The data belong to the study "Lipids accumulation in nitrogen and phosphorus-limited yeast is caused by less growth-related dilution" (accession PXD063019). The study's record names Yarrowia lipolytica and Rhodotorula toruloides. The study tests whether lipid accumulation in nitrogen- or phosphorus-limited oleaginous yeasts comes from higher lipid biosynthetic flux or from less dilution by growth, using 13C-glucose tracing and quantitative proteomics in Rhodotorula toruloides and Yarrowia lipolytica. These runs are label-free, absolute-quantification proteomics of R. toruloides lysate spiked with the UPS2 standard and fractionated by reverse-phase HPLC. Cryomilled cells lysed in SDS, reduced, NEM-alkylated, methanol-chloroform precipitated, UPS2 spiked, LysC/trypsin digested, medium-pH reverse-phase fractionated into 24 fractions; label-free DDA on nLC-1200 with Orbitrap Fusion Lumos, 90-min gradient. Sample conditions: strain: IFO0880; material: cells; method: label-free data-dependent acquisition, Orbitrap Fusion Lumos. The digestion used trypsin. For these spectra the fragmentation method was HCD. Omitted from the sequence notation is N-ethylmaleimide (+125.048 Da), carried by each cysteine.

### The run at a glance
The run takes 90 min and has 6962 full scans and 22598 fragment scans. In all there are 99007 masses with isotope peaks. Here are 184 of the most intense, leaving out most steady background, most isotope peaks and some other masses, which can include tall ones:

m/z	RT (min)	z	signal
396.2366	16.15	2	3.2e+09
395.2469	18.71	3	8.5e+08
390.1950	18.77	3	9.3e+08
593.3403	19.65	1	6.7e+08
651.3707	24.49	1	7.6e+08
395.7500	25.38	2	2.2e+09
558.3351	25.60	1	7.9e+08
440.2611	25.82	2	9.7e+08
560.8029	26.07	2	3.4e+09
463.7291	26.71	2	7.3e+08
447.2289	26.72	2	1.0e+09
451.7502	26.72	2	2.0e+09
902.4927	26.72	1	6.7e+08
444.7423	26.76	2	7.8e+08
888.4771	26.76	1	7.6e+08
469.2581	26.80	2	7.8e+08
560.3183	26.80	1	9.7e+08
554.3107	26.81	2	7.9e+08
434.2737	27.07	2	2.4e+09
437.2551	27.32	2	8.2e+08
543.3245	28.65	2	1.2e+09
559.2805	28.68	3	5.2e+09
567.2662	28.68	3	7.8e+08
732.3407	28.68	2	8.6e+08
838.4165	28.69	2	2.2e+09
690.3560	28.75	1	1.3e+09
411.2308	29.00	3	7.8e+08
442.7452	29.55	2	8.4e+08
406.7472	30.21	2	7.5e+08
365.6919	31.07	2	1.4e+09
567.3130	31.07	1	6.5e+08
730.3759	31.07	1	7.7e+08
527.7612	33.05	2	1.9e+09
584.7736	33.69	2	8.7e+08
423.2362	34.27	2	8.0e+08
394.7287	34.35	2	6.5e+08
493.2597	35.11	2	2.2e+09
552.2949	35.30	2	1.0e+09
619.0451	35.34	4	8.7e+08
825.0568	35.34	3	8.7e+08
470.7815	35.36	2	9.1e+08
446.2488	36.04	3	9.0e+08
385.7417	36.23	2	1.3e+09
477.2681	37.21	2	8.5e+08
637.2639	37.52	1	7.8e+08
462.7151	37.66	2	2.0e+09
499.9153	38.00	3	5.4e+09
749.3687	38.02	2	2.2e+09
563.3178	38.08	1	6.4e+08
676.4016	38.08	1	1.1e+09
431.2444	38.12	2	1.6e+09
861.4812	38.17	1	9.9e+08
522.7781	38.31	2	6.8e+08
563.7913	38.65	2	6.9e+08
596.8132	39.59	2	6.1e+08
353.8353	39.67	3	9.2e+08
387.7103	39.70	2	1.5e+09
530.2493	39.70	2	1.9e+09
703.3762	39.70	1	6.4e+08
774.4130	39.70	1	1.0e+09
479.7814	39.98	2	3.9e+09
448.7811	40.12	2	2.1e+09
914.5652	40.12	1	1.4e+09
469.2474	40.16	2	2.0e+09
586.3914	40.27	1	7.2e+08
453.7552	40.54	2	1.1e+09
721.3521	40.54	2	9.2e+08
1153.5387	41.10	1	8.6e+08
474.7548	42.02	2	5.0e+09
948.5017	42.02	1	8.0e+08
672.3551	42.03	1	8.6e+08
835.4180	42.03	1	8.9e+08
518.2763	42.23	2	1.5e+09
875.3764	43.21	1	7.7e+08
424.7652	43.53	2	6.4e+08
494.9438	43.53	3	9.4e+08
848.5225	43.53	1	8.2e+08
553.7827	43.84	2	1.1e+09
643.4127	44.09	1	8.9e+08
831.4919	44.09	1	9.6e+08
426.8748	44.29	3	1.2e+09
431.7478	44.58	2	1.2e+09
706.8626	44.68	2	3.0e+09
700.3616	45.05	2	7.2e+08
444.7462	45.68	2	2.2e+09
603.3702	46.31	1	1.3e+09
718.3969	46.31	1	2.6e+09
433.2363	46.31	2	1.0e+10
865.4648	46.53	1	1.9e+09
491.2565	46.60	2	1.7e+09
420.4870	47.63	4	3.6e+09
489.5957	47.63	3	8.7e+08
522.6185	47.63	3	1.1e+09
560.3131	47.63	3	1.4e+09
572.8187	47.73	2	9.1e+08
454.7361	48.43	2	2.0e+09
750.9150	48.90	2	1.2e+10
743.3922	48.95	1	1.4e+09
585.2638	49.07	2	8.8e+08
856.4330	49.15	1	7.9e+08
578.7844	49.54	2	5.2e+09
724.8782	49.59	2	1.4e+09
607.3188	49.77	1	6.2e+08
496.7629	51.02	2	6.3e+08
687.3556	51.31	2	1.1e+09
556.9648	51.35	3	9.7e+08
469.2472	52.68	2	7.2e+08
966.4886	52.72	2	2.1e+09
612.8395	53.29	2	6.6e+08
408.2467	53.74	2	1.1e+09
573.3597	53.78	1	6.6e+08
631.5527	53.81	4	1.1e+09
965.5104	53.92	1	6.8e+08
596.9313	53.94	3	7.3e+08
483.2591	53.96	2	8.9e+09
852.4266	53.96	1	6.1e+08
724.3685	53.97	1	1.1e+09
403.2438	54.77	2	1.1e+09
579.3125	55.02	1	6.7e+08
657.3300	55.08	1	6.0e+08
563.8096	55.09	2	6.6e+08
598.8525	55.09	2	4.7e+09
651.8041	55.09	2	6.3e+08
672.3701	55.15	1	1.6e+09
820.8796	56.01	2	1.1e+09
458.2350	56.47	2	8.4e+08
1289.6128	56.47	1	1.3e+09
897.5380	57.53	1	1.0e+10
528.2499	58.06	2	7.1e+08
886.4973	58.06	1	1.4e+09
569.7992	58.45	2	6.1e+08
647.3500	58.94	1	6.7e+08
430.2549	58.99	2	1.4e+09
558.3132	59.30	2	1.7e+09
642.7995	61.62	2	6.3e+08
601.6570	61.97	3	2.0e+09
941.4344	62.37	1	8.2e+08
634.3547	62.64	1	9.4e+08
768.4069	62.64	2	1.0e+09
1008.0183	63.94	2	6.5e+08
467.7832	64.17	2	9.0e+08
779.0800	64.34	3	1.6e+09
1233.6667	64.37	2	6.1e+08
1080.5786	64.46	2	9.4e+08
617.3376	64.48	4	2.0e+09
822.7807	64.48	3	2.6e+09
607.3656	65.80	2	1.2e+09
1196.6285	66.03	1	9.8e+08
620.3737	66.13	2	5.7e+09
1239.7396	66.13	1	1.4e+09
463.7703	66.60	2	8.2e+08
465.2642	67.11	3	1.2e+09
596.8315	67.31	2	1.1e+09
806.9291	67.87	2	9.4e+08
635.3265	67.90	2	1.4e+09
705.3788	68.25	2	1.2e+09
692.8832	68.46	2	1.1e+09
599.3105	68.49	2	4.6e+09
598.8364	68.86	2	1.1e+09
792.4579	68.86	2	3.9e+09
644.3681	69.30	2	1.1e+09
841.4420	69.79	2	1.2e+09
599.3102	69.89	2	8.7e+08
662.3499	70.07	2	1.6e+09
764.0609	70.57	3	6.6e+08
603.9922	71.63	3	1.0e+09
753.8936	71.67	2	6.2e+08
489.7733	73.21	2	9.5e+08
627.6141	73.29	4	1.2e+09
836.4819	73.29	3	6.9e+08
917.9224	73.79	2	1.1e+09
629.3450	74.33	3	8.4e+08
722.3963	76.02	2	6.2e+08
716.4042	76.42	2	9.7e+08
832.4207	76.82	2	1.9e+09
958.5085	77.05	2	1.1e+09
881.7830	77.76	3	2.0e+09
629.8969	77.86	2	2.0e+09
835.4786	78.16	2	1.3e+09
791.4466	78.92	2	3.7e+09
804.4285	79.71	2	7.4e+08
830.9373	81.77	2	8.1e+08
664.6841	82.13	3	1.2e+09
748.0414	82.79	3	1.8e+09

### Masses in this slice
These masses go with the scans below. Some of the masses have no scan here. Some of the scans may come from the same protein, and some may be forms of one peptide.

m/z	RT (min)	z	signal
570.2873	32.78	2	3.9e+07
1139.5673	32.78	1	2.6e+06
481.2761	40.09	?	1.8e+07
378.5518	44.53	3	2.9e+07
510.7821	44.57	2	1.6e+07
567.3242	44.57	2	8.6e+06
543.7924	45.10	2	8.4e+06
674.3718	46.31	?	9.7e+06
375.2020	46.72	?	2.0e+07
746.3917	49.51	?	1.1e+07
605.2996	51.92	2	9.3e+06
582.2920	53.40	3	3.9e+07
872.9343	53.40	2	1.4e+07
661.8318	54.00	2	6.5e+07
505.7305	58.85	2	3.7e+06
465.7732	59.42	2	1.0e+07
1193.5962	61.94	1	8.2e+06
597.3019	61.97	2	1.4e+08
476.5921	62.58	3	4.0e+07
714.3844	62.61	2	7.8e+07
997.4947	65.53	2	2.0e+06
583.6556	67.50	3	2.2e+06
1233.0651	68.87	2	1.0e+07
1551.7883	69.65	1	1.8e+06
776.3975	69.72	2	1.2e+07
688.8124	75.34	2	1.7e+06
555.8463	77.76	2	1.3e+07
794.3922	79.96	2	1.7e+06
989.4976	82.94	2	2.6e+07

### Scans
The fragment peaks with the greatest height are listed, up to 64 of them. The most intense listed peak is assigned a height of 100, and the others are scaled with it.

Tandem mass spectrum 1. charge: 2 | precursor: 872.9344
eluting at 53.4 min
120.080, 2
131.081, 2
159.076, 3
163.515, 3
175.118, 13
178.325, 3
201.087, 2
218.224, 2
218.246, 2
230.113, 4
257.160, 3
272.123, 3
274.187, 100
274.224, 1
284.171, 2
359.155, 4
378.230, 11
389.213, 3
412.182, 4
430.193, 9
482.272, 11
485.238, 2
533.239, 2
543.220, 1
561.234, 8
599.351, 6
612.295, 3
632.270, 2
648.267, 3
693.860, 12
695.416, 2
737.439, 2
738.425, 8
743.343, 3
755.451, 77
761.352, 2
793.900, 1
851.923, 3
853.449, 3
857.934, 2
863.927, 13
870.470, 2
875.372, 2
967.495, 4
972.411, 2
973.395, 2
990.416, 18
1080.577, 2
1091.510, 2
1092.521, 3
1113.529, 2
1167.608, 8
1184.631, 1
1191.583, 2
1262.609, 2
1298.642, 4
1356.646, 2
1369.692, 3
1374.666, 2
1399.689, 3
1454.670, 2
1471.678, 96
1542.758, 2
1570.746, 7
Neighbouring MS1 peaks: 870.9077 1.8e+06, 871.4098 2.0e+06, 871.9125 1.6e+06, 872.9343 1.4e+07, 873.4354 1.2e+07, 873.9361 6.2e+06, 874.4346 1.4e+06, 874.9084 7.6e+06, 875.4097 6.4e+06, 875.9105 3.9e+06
Annotation:
a2	131.081
b2	159.076
y1	175.118
int. AE	201.087
b3	230.113
y2-NH3	257.160
int. AAE	272.123
y2	274.187
b4	359.155
y3	389.213
b5-H2O	412.182
b5	430.193
int. DPIR	482.272
a6	533.239
b6-H2O	543.220
b6	561.234
b7	648.267
y12++	693.860
y6-H2O	737.439
y6-NH3	738.425
b8-H2O	743.343
y6	755.451
b8	761.352
y14++	793.900
y7-NH3	853.449
parent-H2O++	863.927
y7	870.470
y8-NH3	967.495
b10-H2O	972.411
b10-NH3	973.395
b10	990.416
y9-NH3	1080.577
y10-NH3	1167.608
y10	1184.631
y11-NH3	1298.642
b13	1356.646
y12-NH3	1369.692
b14	1471.678
a15	1542.758
b15	1570.746
Likeliest peptide: SAAEAMSLNDPIRDVR
Chance of being right: 0.99
Also possible: none in contention
Protein: Zn(2)-C6 fungal-type domain-containing protein (AAT19DRAFT_9164, A0A2T0AJC4)

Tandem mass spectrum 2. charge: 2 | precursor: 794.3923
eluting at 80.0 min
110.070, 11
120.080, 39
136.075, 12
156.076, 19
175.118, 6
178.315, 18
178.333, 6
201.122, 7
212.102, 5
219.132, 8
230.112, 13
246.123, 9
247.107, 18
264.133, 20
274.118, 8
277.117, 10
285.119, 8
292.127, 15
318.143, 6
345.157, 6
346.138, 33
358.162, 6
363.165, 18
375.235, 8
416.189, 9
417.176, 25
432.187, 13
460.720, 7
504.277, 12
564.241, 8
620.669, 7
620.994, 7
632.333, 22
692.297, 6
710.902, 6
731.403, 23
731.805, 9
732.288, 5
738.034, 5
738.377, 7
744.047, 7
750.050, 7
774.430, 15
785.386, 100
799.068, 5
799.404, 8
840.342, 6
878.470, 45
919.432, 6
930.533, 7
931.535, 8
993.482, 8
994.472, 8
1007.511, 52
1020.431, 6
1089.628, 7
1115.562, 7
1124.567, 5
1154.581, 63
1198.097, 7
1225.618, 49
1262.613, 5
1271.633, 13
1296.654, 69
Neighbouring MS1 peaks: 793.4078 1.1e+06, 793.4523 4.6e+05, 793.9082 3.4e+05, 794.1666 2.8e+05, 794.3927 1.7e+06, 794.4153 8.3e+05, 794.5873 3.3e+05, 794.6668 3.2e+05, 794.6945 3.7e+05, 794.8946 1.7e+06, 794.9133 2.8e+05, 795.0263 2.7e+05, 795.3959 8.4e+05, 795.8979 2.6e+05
Annotation:
imm(F)	120.080
imm(Y)	136.075
y1	175.118
int. SL	201.122
a2	264.133
b2-H2O	274.118
int. FE	277.117
b2	292.127
b3-H2O	345.157
b3-NH3	346.138
b3	363.165
y3	375.235
b4-H2O	416.189
b4-NH3	417.176
y4	504.277
b5-NH3	564.241
y5	632.333
b6-H2O	692.297
y6	731.403
parent-H2O++	785.386
y7	878.470
y8	1007.511
y9	1154.581
y10	1225.618
y11	1296.654
Likeliest peptide: QYAAFEFVQESLR
Chance of being right: 0.99
Also possible: none in contention
Protein: Dynein heavy chain, cytoplasmic (FGENESH: predicted gene_1.107, A0A0K3CAS4)

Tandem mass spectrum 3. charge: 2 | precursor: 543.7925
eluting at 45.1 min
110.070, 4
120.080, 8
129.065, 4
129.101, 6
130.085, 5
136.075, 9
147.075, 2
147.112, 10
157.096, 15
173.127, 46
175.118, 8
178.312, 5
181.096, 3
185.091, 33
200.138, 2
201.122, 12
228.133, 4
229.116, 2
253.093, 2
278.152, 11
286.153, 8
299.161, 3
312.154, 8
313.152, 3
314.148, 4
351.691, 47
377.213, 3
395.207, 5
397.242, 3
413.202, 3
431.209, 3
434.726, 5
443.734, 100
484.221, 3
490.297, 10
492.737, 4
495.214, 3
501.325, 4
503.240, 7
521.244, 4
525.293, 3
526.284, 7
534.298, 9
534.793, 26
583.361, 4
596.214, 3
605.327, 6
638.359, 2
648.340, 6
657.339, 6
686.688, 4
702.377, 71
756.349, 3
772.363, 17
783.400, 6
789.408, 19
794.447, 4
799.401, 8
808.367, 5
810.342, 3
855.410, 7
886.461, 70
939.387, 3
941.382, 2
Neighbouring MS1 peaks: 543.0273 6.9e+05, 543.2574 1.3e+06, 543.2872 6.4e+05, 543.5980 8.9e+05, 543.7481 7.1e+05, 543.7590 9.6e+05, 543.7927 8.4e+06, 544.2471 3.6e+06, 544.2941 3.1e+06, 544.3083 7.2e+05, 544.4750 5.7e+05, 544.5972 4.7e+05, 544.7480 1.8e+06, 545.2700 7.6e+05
Annotation:
int. PS-CO	157.096
a2	173.127
y1	175.118
int. PS	185.091
b2	201.122
int. DL	229.116
y6++	351.691
y3	377.213
y7++	395.207
int. SPDL	413.202
int. DLTT	431.209
y8-H2O++	434.726
y8++	443.734
y4	490.297
y5	605.327
y6	702.377
y7	789.408
y8	886.461
Likeliest peptide: SLPSPDLTTR
Chance of being right: 0.99
Also possible: none in contention
Protein: Zn(2)-C6 fungal-type domain-containing protein (AAT19DRAFT_9164, A0A2T0AJC4)

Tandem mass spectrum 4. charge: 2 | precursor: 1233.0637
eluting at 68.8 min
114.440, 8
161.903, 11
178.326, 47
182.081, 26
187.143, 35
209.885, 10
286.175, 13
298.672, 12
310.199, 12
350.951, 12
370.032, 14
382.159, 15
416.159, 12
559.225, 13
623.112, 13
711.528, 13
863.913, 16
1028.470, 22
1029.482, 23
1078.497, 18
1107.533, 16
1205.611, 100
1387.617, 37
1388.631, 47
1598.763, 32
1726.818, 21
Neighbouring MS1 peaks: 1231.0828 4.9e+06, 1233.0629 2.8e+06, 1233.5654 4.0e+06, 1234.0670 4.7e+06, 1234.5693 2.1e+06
Annotation:
y1	182.081
a2	187.143
b3	286.175
y3	382.159
b9	1028.470
b9 13C	1029.482
y10	1078.497
b12	1387.617
b12 13C	1388.631
Likeliest peptide: TIAEYNAQHPDFPLQGDSVEAY
Chance of being right: 0.60
Also possible: none in contention
Protein: Dynein heavy chain, cytoplasmic (FGENESH: predicted gene_1.107, A0A0K3CAS4), if the peptide is right

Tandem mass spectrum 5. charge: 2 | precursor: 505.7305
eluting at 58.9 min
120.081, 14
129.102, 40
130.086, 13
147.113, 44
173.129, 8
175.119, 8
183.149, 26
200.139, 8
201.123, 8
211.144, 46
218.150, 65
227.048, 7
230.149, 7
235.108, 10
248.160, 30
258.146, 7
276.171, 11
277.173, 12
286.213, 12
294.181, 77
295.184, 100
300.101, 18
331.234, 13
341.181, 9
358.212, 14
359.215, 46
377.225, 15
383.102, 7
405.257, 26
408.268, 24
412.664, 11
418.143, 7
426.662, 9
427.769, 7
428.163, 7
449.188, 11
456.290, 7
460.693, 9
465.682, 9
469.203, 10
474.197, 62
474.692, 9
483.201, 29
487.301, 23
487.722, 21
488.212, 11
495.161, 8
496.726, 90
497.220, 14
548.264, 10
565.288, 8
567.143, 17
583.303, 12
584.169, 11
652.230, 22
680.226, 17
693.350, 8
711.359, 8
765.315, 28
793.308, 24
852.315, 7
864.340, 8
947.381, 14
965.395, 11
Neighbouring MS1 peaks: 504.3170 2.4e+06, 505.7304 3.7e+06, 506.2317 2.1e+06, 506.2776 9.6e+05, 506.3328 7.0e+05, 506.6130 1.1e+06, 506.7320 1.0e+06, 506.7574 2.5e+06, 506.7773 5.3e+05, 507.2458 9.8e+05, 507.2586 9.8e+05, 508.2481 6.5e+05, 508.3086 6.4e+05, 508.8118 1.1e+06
Annotation:
y1-H2O	129.102
y1-NH3	130.086
y1	147.113
y2-H2O	200.139
y2-NH3	201.123
y2	218.150
b2	300.101
y3	331.234
b3	428.163
parent-H2O++	496.726
parent-NH3++	497.220
y5-H2O	565.288
b4	567.143
y5	583.303
a5	652.230
b5	680.226
y6-H2O	693.350
y6	711.359
a6	765.315
b6	793.308
b7	864.340
Likeliest peptide: CAQDLIAK, carrying an aluminium ion in place of three protons (+23.958 Da) at an undetermined site
Chance of being right: 0.90
Also possible: none in contention
Protein: NADH-ubiquinone oxidoreductase (AAT19DRAFT_15947, A0A061AH69)

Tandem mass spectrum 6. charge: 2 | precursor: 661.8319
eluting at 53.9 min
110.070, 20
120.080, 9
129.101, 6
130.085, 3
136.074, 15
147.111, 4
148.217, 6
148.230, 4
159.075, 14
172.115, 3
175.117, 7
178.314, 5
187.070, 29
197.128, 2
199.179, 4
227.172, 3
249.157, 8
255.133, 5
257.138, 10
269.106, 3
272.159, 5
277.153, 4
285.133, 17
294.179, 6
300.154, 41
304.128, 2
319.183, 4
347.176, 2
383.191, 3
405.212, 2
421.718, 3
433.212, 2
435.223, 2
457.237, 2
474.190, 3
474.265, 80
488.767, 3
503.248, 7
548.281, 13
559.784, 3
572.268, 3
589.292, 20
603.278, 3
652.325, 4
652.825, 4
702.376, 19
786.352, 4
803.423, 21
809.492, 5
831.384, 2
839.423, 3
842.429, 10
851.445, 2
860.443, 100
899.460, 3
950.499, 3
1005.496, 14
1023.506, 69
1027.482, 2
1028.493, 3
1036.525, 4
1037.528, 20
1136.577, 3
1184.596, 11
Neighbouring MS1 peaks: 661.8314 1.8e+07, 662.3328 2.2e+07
Annotation:
imm(Y)	136.074
a2	159.075
y1	175.117
b2	187.070
int. LY-CO	249.157
a3	272.159
int. LY	277.153
b3	300.154
int. ALYG	405.212
y8-H2O++	421.718
int. LYGT	435.223
y4-NH3	457.237
y4	474.265
y9-H2O++	503.248
y5-NH3	572.268
y5	589.292
b6-H2O	603.278
parent-H2O++	652.825
y6	702.376
y7	803.423
b8-H2O	831.384
y8-H2O	842.429
y8	860.443
y9-H2O	1005.496
y9	1023.506
Likeliest peptide: DALYGTLDPTTR
Chance of being right: 0.99
Also possible: none in contention
Protein: Dynein heavy chain, cytoplasmic (FGENESH: predicted gene_1.107, A0A0K3CAS4)

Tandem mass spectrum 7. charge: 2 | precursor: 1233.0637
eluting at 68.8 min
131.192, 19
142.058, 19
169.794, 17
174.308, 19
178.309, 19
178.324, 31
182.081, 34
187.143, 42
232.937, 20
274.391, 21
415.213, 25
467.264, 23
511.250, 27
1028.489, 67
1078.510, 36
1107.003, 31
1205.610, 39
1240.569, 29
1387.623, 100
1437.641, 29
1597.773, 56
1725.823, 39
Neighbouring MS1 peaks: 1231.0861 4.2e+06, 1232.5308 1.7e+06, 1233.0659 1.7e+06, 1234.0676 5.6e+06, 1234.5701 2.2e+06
Annotation:
y1	182.081
a2	187.143
b4	415.213
int. PLQGD	511.250
b9	1028.489
y10	1078.510
b20++	1107.003
b11	1240.569
b12	1387.623
y13	1437.641
b14	1597.773
b15	1725.823
Likeliest peptide: TIAEYNAQHPDFPLQGDSVEAY
Chance of being right: 0.90
Also possible: none in contention
Protein: Dynein heavy chain, cytoplasmic (FGENESH: predicted gene_1.107, A0A0K3CAS4)

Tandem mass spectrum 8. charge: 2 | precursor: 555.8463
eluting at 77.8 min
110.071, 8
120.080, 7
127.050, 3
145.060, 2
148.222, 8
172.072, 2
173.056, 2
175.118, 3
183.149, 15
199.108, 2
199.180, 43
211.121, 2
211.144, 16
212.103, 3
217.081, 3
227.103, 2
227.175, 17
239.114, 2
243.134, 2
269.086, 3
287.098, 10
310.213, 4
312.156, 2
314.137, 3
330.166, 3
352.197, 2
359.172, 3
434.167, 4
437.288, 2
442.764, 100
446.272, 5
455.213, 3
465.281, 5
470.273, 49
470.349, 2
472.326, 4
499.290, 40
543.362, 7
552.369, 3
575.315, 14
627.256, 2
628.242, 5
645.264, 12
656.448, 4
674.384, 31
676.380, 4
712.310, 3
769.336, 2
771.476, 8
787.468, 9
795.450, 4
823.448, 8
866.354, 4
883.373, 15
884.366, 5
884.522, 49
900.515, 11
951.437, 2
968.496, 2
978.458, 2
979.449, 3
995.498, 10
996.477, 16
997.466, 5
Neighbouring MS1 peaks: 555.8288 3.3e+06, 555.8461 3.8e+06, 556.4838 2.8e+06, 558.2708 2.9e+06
Annotation:
y1	175.118
a2	199.180
b2	227.175
int. PLV	310.213
y8++	442.764
y4	446.272
y5	575.315
y6	674.384
y7	787.468
y8	884.522
Likeliest peptide: ILPLVEAISR
Chance of being right: 0.99
Also possible: none in contention
Protein: Dynein heavy chain, cytoplasmic (FGENESH: predicted gene_1.107, A0A0K3CAS4)
Apparently also in the isolation window: LPEDLAAILR [z=2] - b2 211.144, b4 455.213, y4 472.326, y5 543.362, y6 656.448, y7 771.476, y8 900.515

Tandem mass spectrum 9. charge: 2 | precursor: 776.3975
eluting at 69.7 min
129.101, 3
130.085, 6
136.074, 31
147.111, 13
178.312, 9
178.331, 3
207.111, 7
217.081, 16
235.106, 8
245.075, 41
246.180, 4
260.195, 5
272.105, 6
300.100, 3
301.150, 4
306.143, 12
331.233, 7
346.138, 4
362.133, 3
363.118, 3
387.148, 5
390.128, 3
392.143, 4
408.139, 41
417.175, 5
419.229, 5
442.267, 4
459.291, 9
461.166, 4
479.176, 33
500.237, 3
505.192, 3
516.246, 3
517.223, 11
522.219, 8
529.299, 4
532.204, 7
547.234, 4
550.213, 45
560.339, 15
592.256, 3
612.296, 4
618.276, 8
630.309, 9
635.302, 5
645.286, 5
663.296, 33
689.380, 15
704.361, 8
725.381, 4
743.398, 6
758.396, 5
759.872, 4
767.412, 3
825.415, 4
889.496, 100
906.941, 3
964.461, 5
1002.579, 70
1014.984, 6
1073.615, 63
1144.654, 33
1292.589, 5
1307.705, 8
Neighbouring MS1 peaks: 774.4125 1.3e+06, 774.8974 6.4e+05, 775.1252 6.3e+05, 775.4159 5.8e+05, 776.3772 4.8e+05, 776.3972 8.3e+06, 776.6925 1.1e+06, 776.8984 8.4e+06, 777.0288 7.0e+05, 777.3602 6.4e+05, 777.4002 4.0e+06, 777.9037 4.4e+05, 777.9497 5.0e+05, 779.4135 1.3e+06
Annotation:
y1-H2O	129.101
y1-NH3	130.085
imm(Y)	136.074
y1	147.111
int. YA-CO	207.111
a2	217.081
int. YA	235.106
b2	245.075
y2	260.195
int. TQA	301.150
int. YAA	306.143
y3	331.233
b3-H2O	390.128
b3	408.139
int. YAAL	419.229
y4-NH3	442.267
y4	459.291
b4-H2O	461.166
b4	479.176
a5	522.219
b5-H2O	532.204
b5	550.213
y5	560.339
a6	635.302
b6-H2O	645.286
b6	663.296
y6	689.380
y7-H2O	758.396
y8	889.496
y9	1002.579
y10	1073.615
y11	1144.654
b12	1292.589
y12	1307.705
Likeliest peptide: DEYAALISETQAIK
Chance of being right: 0.99
Also possible: none in contention
Protein: Dynein heavy chain, cytoplasmic (FGENESH: predicted gene_1.107, A0A0K3CAS4)

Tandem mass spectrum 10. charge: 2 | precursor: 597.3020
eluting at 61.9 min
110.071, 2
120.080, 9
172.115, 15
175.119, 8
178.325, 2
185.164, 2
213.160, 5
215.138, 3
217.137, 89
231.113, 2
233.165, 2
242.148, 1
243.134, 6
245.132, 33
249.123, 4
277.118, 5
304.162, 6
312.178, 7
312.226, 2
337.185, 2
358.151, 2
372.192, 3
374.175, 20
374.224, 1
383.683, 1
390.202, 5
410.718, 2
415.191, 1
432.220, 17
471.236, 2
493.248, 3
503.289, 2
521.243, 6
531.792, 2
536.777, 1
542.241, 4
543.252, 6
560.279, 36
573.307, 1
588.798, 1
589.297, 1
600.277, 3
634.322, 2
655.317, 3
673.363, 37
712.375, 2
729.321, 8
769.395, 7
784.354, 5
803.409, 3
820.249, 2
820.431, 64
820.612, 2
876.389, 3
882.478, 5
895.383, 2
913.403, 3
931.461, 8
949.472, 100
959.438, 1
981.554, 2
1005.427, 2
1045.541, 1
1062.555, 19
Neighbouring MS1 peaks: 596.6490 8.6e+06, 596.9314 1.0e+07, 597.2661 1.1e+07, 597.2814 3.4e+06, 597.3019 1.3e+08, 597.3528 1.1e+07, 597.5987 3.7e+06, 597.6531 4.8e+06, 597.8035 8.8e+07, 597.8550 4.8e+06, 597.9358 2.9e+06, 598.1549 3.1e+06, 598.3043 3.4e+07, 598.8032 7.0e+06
Annotation:
imm(F)	120.080
y1	175.119
int. LE-CO	215.138
a2	217.137
int. LQ	242.148
int. LE	243.134
b2	245.132
int. EF-CO	249.123
int. EF	277.118
y2	304.162
y5++	337.185
int. LEF-H2O	372.192
b3	374.175
int. LEF	390.202
y6++	410.718
y3-NH3	415.191
y3	432.220
a4	493.248
int. LEFL	503.289
b4	521.243
y4-NH3	543.252
y4	560.279
b5	634.322
y5	673.363
y6-NH3	803.409
y6	820.431
y7-H2O	931.461
y7	949.472
y8	1062.555
Likeliest peptide: MLEFLQQER
Chance of being right: 0.99
Also possible: none in contention
Protein: Mechanosensitive ion channel protein (FGENESH: predicted gene_3.62, A0A0K3CB35)
Apparently also in the isolation window: HGYIEEFEEIDDHR [z=3] - y2 312.178, b3 358.151, b4 471.236, b5 600.277, y5 655.317, b6 729.321, y6 784.354, b7 876.389, y7 913.403, b8 1005.427

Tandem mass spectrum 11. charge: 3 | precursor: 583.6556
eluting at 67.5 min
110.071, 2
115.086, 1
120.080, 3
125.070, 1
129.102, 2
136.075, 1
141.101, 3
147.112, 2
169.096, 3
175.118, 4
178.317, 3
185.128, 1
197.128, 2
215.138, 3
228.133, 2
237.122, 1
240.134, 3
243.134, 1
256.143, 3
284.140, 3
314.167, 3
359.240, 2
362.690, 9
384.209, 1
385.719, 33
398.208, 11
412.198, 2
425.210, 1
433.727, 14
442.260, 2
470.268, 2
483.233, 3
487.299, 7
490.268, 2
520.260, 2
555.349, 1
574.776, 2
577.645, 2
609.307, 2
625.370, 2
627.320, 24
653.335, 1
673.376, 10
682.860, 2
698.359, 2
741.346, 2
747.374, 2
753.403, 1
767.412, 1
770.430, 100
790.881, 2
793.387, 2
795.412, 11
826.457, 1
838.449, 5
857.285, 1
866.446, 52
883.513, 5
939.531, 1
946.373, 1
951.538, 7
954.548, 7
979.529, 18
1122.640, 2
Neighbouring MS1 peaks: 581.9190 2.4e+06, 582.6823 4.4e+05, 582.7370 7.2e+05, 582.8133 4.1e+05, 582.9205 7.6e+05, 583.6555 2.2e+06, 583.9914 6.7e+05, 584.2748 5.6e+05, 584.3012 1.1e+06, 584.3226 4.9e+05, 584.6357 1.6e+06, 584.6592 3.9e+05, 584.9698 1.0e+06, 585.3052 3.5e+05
Annotation:
int. PA-CO	141.101
int. PA	169.096
y1	175.118
int. AI	185.128
int. NI	228.133
int. PAA	240.134
int. PW-CO	256.143
int. PW	284.140
b6++	314.167
y3	359.240
b7++	362.690
y6++	385.719
b8++	398.208
int. PWQ	412.198
b9-NH3++	425.210
b9++	433.727
y7++	442.260
y4-NH3	470.268
int. PWQA	483.233
y4	487.299
b10++	490.268
b6-H2O	609.307
b6	627.320
y5	673.376
y6-NH3	753.403
a8	767.412
y6	770.430
b8	795.412
a9	838.449
b9	866.446
y7	883.513
a10	951.538
y8	954.548
b10	979.529
y10	1122.640
Likeliest peptide: GRANIDPAAIPWQAIR
Chance of being right: 0.99
Also possible: none in contention
Protein: Dynein heavy chain, cytoplasmic (FGENESH: predicted gene_1.107, A0A0K3CAS4)

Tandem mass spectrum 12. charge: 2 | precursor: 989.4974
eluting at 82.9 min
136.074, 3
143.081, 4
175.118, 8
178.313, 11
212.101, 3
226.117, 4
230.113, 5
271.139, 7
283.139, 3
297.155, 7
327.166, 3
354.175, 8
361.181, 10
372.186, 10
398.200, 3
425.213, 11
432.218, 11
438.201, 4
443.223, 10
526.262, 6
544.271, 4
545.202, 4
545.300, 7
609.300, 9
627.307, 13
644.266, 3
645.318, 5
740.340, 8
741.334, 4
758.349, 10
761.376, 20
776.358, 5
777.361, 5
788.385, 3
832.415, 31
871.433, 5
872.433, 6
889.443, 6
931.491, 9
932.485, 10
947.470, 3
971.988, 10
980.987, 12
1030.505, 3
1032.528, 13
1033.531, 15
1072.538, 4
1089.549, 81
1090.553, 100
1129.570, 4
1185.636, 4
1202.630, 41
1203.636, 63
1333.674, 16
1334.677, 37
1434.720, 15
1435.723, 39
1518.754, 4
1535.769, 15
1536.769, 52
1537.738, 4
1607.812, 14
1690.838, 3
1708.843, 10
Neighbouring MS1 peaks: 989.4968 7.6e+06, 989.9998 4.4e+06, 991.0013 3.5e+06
Annotation:
b2	143.081
y1	175.118
int. QT-H2O	212.101
int. QT	230.113
b3	271.139
b4-H2O	354.175
y3	361.181
b4	372.186
b5-H2O	425.213
y4	432.218
b5	443.223
b6-H2O	526.262
b6	544.271
y5	545.300
b7-H2O	627.307
b7	645.318
b8-H2O	758.349
y7	761.376
b8	776.358
y8	832.415
b9-H2O	871.433
b9	889.443
parent-NH3++	980.987
y10	1032.528
y10 13C	1033.531
y11	1089.549
y11 13C	1090.553
y12	1202.630
y13	1333.674
y14	1434.720
y15-NH3	1518.754
y15	1535.769
y17-NH3	1690.838
Likeliest peptide: AAQTATTMIGTVASEIAGER
Chance of being right: 0.99
Also possible: none in contention
Protein: Mechanosensitive ion channel protein (FGENESH: predicted gene_3.62, A0A0K3CB35)

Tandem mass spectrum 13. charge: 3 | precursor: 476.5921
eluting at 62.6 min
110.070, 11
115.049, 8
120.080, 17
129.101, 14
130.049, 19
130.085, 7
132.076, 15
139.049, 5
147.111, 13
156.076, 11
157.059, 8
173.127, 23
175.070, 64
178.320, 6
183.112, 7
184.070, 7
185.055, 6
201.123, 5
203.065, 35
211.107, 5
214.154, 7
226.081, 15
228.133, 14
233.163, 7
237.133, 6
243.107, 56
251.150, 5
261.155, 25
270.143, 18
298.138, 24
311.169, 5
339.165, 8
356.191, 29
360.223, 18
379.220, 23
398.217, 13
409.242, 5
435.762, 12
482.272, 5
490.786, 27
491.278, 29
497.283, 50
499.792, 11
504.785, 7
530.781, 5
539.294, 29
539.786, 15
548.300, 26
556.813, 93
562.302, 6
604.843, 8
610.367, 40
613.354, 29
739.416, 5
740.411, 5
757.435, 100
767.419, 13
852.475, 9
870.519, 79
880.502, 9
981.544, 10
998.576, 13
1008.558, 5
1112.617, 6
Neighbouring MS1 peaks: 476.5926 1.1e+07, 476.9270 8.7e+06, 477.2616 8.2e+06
Annotation:
imm(H)	110.070
imm(F)	120.080
y1-H2O	129.101
y1-NH3	130.085
y1	147.111
int. SI-CO	173.127
a2	175.070
int. SI-H2O	183.112
b2-H2O	185.055
int. SI	201.123
b2	203.065
int. IN	228.133
int. HV	237.133
int. NQ	243.107
int. LH	251.150
y2	261.155
b3-H2O	298.138
int. INQ	356.191
y3	360.223
y6++	379.220
int. FLH	398.217
y10+++	409.242
y7++	435.762
y8-NH3++	491.278
y4	497.283
y8++	499.792
y9-NH3++	548.300
y9++	556.813
y10-NH3++	604.843
y5	610.367
y10++	613.354
y6-NH3	740.411
y6	757.435
y7	870.519
y8-NH3	981.544
y8	998.576
y9	1112.617
Likeliest peptide: DSINQIFLHVNK
Chance of being right: 0.99
Also possible: none in contention
Protein: Dynein heavy chain, cytoplasmic (FGENESH: predicted gene_1.107, A0A0K3CAS4)

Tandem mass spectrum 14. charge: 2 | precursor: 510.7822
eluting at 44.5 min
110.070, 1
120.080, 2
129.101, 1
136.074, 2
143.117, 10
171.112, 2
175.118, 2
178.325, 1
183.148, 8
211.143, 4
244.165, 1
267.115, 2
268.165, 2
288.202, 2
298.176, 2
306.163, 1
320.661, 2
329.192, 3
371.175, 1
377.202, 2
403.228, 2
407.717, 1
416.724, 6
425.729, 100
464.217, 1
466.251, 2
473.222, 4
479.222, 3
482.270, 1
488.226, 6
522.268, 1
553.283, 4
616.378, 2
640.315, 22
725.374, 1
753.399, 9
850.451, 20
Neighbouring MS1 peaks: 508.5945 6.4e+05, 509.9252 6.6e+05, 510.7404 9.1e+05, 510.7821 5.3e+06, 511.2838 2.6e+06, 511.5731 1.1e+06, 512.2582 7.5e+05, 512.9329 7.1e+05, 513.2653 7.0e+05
Annotation:
imm(H)	110.070
a2	143.117
b2	171.112
y1	175.118
int. LP-CO	183.148
int. LP	211.143
b3	268.165
int. PLS	298.176
y6++	320.661
y3	329.192
y7++	377.202
y8-H2O++	416.724
y8++	425.729
y4	466.251
y9++	482.270
int. PLSSH	522.268
y5	553.283
y6	640.315
y7	753.399
y8	850.451
Likeliest peptide: GLPLSSHGPR
Chance of being right: 0.99
Also possible: none in contention
Protein: Zn(2)-C6 fungal-type domain-containing protein (AAT19DRAFT_9164, A0A2T0AJC4)

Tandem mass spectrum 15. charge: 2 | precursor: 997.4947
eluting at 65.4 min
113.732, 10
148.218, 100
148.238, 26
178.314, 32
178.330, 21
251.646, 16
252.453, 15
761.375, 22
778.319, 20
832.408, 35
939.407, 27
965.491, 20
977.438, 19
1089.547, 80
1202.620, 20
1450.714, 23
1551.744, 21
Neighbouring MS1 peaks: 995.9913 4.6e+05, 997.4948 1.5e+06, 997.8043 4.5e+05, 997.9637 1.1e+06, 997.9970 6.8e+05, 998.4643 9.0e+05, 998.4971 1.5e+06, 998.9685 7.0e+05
Relative to scan 12, this peptide measures about 15.99 Da heavier. The peaks in common include scan 12's y7, y8, y11 and y12. Shifted by that mass: scan 12's y14 to 1450.714, y15 to 1551.744.
Annotation:
y7	761.375
y8	832.408
parent-CH4SO++	965.491
y11	1089.547
y12	1202.620
y14	1450.714
y15	1551.744
Likeliest peptide: AAQTATTM(ox)IGTVASEIAGER
Chance of being right: 0.90
Also possible: none in contention
Protein: Mechanosensitive ion channel protein (FGENESH: predicted gene_3.62, A0A0K3CB35)

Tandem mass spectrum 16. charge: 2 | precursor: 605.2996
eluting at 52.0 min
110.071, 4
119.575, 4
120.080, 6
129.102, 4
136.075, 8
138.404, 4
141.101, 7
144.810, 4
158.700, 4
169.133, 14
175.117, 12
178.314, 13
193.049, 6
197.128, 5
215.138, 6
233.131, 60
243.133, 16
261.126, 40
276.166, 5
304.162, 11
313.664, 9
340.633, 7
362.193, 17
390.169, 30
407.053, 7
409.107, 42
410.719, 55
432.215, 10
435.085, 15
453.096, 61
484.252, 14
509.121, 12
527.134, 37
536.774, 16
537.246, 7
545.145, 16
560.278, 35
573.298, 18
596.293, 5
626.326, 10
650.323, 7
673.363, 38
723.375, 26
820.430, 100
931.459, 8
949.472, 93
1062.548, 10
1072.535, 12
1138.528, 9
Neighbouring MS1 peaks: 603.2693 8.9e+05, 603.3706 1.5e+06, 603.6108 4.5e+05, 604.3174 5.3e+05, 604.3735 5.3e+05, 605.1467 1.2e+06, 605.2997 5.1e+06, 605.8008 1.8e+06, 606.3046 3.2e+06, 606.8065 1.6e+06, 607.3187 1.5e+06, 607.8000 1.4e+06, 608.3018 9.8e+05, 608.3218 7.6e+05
Compared with scan 10, the neutral mass is about 16.00 Da heavier. Recurring here: scan 10's y2, y3, y4, y5, y6, y6++, y7 and y8. Shifted by that mass: that scan's b2 to 261.126, b3 to 390.169, b5 to 650.323.
Annotation:
imm(F)	120.080
y1	175.117
b2-CH4SO	197.128
int. LE-CO	215.138
a2	233.131
int. LE	243.133
b2	261.126
y2	304.162
b3	390.169
y6++	410.719
y3	432.215
y4	560.278
parent-CH4SO++	573.298
parent-H2O++	596.293
b5	650.323
y5	673.363
y6	820.430
y7-H2O	931.459
y7	949.472
y8	1062.548
Likeliest peptide: M(ox)LEFLQQER
Chance of being right: 0.99
Also possible: none in contention
Protein: Mechanosensitive ion channel protein (FGENESH: predicted gene_3.62, A0A0K3CB35)

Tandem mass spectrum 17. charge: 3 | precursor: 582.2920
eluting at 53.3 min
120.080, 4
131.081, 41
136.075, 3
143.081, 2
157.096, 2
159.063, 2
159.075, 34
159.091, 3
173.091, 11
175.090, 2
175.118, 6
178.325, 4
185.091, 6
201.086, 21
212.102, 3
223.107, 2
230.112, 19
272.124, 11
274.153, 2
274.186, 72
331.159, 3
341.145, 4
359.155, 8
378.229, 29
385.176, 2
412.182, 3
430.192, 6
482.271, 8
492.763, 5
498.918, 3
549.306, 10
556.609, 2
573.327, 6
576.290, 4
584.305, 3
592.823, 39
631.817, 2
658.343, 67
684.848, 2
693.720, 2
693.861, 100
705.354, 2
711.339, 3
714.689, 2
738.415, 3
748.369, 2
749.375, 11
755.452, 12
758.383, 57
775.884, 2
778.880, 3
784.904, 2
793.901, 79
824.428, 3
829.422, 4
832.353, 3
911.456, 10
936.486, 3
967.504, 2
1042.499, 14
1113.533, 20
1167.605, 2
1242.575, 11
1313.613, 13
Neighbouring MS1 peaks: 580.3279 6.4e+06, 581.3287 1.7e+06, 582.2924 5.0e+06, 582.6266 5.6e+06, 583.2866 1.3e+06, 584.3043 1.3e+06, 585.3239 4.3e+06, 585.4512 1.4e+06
Same neutral mass as scan 1, in a different charge state and at about the same time. Recurring here: scan 1's b3, b4, b5, y1, y2, y6, y12++ and y14++.
Annotation:
a2	131.081
int. AA	143.081
b2	159.075
int. AE-CO	173.091
y1	175.118
int. AE	201.086
b3-H2O	212.102
b3	230.112
int. AAE	272.124
y2	274.186
a4	331.159
b4-H2O	341.145
b4	359.155
y6++	378.229
b5-H2O	412.182
b5	430.192
int. DPIR	482.271
y8++	492.763
y9++	549.306
parent-H2O+++	576.290
y10-NH3++	584.305
y10++	592.823
y11++	658.343
y12-H2O++	684.848
y12++	693.861
y13-H2O++	749.375
y6	755.452
y13++	758.383
y14++	793.901
y15++	829.422
y10-NH3	1167.605
Likeliest peptide: SAAEAMSLNDPIRDVR
Chance of being right: 0.99
Also possible: none in contention
Protein: Zn(2)-C6 fungal-type domain-containing protein (AAT19DRAFT_9164, A0A2T0AJC4)

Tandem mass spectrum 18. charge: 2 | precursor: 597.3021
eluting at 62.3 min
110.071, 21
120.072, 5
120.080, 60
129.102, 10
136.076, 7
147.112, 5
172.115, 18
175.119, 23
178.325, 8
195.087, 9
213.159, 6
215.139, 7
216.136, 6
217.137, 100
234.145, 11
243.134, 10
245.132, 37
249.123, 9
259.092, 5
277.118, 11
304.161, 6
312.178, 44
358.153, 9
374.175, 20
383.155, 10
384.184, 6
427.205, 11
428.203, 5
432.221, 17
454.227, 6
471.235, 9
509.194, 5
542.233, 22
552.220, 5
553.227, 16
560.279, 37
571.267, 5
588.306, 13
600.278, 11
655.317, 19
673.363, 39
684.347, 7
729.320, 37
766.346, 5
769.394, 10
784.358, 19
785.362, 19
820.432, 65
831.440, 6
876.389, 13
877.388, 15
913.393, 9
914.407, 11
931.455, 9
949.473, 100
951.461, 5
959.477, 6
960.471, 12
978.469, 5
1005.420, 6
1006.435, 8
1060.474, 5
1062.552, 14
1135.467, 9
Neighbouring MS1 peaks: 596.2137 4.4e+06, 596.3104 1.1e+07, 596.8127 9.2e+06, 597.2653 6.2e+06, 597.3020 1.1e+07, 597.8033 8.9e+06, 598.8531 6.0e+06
The same precursor as scan 10 and at about the same time. Shared peaks include that scan's y1, y2, y3, y4, y5, y6, y7 and y8.
Annotation:
imm(F)	120.080
y1	175.119
int. LE-CO	215.139
a2	217.137
int. LE	243.134
b2	245.132
int. EF-CO	249.123
int. EF	277.118
y2	304.161
b3	374.175
y3	432.221
y4	560.279
y5	673.363
y6	820.432
y7-H2O	931.455
y7	949.473
y8	1062.552
Likeliest peptide: MLEFLQQER
Chance of being right: 0.99
Also possible: none in contention
Protein: Mechanosensitive ion channel protein (FGENESH: predicted gene_3.62, A0A0K3CB35)
Apparently also in the isolation window: HGYIEEFEEIDDHR [z=3] - b2 195.087, y2 312.178, b3 358.153, y3 427.205, b4 471.235, y4 542.233, b5 600.278, y5 655.317, b6 729.320, y6 784.358, b7 876.389, y8 1060.474

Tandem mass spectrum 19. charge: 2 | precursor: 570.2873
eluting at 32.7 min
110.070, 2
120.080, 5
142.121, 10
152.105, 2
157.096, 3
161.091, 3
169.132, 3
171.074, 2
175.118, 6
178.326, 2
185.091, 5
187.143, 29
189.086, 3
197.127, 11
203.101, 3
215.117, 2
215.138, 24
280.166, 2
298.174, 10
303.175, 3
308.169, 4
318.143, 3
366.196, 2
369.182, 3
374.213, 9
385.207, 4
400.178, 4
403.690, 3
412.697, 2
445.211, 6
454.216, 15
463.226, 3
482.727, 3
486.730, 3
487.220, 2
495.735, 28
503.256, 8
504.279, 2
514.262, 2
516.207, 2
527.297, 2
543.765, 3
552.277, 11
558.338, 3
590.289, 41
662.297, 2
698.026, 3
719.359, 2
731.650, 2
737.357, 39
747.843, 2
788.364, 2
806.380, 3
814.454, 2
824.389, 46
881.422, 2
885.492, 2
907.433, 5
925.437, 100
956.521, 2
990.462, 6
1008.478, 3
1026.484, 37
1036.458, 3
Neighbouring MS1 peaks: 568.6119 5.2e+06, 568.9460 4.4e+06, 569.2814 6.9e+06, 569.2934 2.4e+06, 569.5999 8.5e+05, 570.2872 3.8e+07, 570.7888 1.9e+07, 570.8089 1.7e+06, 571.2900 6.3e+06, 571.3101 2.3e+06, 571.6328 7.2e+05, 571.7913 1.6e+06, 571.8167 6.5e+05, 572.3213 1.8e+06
Annotation:
imm(F)	120.080
int. TS-CO	161.091
int. TS-H2O	171.074
y1	175.118
int. TT-H2O	185.091
a2	187.143
int. TS	189.086
b2-H2O	197.127
int. TT	203.101
b2	215.138
b3-H2O	298.174
y2	303.175
y6++	369.182
y3	374.213
b4-H2O	385.207
y7-H2O++	403.690
y7++	412.697
y8-H2O++	454.216
y8++	463.226
y4	503.256
y5	590.289
y6	737.357
y7-H2O	806.380
y7	824.389
y8-H2O	907.433
y8	925.437
y9-H2O	1008.478
y9	1026.484
Likeliest peptide: ITTSFSEAQR
Chance of being right: 0.99
Also possible: none in contention
Protein: Zn(2)-C6 fungal-type domain-containing protein (AAT19DRAFT_9164, A0A2T0AJC4)

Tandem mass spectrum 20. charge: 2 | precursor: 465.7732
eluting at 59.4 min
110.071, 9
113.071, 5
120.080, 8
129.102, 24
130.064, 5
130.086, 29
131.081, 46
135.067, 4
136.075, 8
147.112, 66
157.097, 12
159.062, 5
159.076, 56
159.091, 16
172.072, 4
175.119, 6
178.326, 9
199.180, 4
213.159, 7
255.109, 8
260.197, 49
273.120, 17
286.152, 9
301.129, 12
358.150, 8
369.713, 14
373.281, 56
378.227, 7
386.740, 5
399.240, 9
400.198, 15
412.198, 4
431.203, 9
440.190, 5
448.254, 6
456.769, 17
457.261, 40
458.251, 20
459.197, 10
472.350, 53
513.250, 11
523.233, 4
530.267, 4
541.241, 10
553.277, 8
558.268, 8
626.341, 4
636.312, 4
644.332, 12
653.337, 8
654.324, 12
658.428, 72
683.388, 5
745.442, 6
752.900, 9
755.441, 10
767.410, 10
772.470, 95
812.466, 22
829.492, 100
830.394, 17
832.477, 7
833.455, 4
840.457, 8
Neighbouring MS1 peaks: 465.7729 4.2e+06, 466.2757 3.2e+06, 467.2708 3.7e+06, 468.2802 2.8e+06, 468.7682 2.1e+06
Annotation:
y1-H2O	129.102
y1-NH3	130.086
a2	131.081
y1	147.112
b2	159.076
imm(W)	159.091
int. GN	172.072
int. VL	213.159
b3-H2O	255.109
y2	260.197
b3	273.120
int. NW	301.129
int. GNW	358.150
y3	373.281
y6-NH3++	378.227
y6++	386.740
int. WVL	399.240
int. NWV	400.198
a4	431.203
parent-H2O++	456.769
parent-NH3++	457.261
b4	459.197
y4	472.350
b5-NH3	541.241
b5	558.268
b6-H2O	653.337
b6-NH3	654.324
y5	658.428
y6-NH3	755.441
b7-NH3	767.410
y6	772.470
y7-NH3	812.466
y7	829.492
Likeliest peptide: TGNWVLLK
Chance of being right: 0.99
Also possible: none in contention
Protein: Dynein heavy chain, cytoplasmic (FGENESH: predicted gene_1.107, A0A0K3CAS4)

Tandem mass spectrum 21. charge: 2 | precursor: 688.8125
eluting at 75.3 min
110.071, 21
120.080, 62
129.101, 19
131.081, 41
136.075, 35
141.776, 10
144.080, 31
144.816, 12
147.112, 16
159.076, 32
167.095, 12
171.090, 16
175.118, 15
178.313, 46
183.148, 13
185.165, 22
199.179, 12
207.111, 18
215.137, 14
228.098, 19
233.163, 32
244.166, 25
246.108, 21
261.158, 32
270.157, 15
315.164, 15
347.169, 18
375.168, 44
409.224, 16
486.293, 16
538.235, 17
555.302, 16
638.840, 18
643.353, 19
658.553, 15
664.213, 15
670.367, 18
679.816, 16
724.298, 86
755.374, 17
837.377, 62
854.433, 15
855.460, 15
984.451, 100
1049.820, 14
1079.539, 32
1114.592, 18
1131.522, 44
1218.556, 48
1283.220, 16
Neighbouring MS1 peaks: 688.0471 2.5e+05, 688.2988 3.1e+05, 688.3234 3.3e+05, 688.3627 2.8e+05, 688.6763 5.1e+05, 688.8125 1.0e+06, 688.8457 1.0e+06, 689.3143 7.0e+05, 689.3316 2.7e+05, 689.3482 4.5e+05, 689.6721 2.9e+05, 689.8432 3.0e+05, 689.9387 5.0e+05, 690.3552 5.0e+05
Annotation:
imm(F)	120.080
y1-H2O	129.101
a2	131.081
imm(Y)	136.075
y1	147.112
b2	159.076
b3-H2O	228.098
int. FL-CO	233.163
b3	246.108
int. FL	261.158
y2	375.168
y3	538.235
parent-H2O++	679.816
y5	724.298
y6	837.377
y7	984.451
y8	1131.522
y9	1218.556
Likeliest peptide: SASFFLGEYCK
Chance of being right: 0.99
Also possible: none in contention
Protein: NADH-ubiquinone oxidoreductase (AAT19DRAFT_15947, A0A061AH69)

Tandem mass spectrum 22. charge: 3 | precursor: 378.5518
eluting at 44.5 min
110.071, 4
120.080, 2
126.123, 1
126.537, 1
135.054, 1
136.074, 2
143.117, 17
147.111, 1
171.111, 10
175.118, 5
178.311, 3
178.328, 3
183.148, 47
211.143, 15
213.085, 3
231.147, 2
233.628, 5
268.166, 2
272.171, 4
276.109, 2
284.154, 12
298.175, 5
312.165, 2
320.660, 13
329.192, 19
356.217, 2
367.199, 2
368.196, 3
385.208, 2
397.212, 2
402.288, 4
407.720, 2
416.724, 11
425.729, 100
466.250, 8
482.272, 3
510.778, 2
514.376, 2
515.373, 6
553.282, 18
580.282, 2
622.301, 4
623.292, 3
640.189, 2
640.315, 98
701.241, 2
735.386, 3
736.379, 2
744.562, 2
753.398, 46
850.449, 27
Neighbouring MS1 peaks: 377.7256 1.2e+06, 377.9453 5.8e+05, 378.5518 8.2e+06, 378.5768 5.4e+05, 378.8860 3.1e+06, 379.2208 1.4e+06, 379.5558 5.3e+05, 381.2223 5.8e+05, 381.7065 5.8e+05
Against scan 14, the neutral mass is about 113.08 Da heavier. Recurring here: scan 14's y4, y5, y6, y6++, y7, y8, y8++ and y9++.
Annotation:
imm(H)	110.071
a2	143.117
b2	171.111
y1	175.118
int. LP-CO	183.148
int. LP	211.143
y4++	233.628
int. GLP	268.166
y2	272.171
y8+++	284.154
int. PLS	298.175
y3-NH3	312.165
y6++	320.660
y3	329.192
y7-H2O++	368.196
int. PLSS	385.208
y8-H2O++	416.724
y8++	425.729
y4	466.250
y9++	482.272
y10++	510.778
y5	553.282
y6-H2O	622.301
y6-NH3	623.292
y6	640.315
y7-H2O	735.386
y7-NH3	736.379
y7	753.398
y8	850.449
Likeliest peptide: LGLPLSSHGPR
Chance of being right: 0.99
Also possible: none in contention
Protein: Zn(2)-C6 fungal-type domain-containing protein (AAT19DRAFT_9164, A0A2T0AJC4)

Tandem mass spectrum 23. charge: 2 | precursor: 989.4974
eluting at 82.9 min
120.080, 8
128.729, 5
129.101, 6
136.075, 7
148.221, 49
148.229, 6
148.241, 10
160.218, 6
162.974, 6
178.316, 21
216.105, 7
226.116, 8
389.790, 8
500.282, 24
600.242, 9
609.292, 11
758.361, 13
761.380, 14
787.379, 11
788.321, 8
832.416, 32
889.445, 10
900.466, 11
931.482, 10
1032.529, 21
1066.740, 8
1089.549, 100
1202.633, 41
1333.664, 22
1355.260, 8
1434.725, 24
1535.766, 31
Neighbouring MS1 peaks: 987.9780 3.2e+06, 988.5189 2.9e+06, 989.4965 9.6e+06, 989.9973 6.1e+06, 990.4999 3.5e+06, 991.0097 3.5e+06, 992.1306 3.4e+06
The same precursor as scan 12 and at about the same time. Shared peaks include scan 12's y7, y8, y10, y11, y12, y13, y14 and y15.
Annotation:
y7	761.380
y8	832.416
b9	889.445
y9	931.482
y10	1032.529
y11	1089.549
y12	1202.633
y13	1333.664
y14	1434.725
y15	1535.766
Likeliest peptide: AAQTATTMIGTVASEIAGER
Chance of being right: 0.90
Also possible: none in contention
Protein: Mechanosensitive ion channel protein (FGENESH: predicted gene_3.62, A0A0K3CB35)

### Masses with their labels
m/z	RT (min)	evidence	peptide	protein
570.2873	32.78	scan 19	ITTSFSEAQR	Zn(2)-C6 fungal-type domain-containing protein (A0A2T0AJC4)
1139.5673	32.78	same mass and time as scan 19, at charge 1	ITTSFSEAQR	Zn(2)-C6 fungal-type domain-containing protein (A0A2T0AJC4)
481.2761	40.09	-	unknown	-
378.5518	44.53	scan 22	LGLPLSSHGPR	Zn(2)-C6 fungal-type domain-containing protein (A0A2T0AJC4)
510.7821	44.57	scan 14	GLPLSSHGPR	Zn(2)-C6 fungal-type domain-containing protein (A0A2T0AJC4)
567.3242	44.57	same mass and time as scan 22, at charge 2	LGLPLSSHGPR	Zn(2)-C6 fungal-type domain-containing protein (A0A2T0AJC4)
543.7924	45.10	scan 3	SLPSPDLTTR	Zn(2)-C6 fungal-type domain-containing protein (A0A2T0AJC4)
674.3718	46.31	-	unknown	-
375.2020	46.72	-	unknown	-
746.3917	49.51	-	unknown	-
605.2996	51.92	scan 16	M(ox)LEFLQQER	Mechanosensitive ion channel protein (A0A0K3CB35)
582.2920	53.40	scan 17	SAAEAMSLNDPIRDVR	Zn(2)-C6 fungal-type domain-containing protein (A0A2T0AJC4)
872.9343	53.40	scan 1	SAAEAMSLNDPIRDVR	Zn(2)-C6 fungal-type domain-containing protein (A0A2T0AJC4)
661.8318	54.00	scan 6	DALYGTLDPTTR	Dynein heavy chain, cytoplasmic (A0A0K3CAS4)
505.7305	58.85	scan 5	CAQDLIAK and an aluminium ion in place of three protons (+23.958 Da), position not fixed by the fragments	NADH-ubiquinone oxidoreductase (A0A061AH69)
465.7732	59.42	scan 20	TGNWVLLK	Dynein heavy chain, cytoplasmic (A0A0K3CAS4)
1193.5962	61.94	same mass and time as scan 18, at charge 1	MLEFLQQER	Mechanosensitive ion channel protein (A0A0K3CB35)
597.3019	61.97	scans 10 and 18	MLEFLQQER	Mechanosensitive ion channel protein (A0A0K3CB35)
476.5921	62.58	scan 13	DSINQIFLHVNK	Dynein heavy chain, cytoplasmic (A0A0K3CAS4)
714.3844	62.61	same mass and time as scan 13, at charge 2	DSINQIFLHVNK	Dynein heavy chain, cytoplasmic (A0A0K3CAS4)
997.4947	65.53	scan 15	AAQTATTM(ox)IGTVASEIAGER	Mechanosensitive ion channel protein (A0A0K3CB35)
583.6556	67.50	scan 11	GRANIDPAAIPWQAIR	Dynein heavy chain, cytoplasmic (A0A0K3CAS4)
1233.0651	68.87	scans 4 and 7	TIAEYNAQHPDFPLQGDSVEAY	Dynein heavy chain, cytoplasmic (A0A0K3CAS4)
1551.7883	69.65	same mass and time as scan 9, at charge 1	DEYAALISETQAIK	Dynein heavy chain, cytoplasmic (A0A0K3CAS4)
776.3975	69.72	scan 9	DEYAALISETQAIK	Dynein heavy chain, cytoplasmic (A0A0K3CAS4)
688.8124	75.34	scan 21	SASFFLGEYCK	NADH-ubiquinone oxidoreductase (A0A061AH69)
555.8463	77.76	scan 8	ILPLVEAISR	Dynein heavy chain, cytoplasmic (A0A0K3CAS4)
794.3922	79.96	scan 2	QYAAFEFVQESLR	Dynein heavy chain, cytoplasmic (A0A0K3CAS4)
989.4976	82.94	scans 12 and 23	AAQTATTMIGTVASEIAGER	Mechanosensitive ion channel protein (A0A0K3CB35)

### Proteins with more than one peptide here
- Scans 1, 3, 14, 17, 19 and 22: 5 peptides of Zn(2)-C6 fungal-type domain-containing protein (AAT19DRAFT_9164, A0A2T0AJC4). These scans cover residues 6-26, 262-271 and 529-544 of its 837 residues.
- Scans 2, 6, 7, 8, 9, 11, 13 and 20: 8 peptides of Dynein heavy chain, cytoplasmic (FGENESH: predicted gene_1.107, A0A0K3CAS4). These scans cover residues 387-398, 410-419, 1429-1441, 2288-2299, 2492-2513, 3470-3483, 4106-4113 and 4245-4260 of its 4364 residues. Scan 4 may belong here too.
- Scans 5 and 21: 2 peptides of NADH-ubiquinone oxidoreductase (AAT19DRAFT_15947, A0A061AH69). These scans cover residues 39-49 and 78-85 of its 155 residues.
- Scans 10, 12, 15, 16, 18 and 23: 2 peptides of Mechanosensitive ion channel protein (FGENESH: predicted gene_3.62, A0A0K3CB35). These scans cover residues 529-548 and 791-799 of its 939 residues.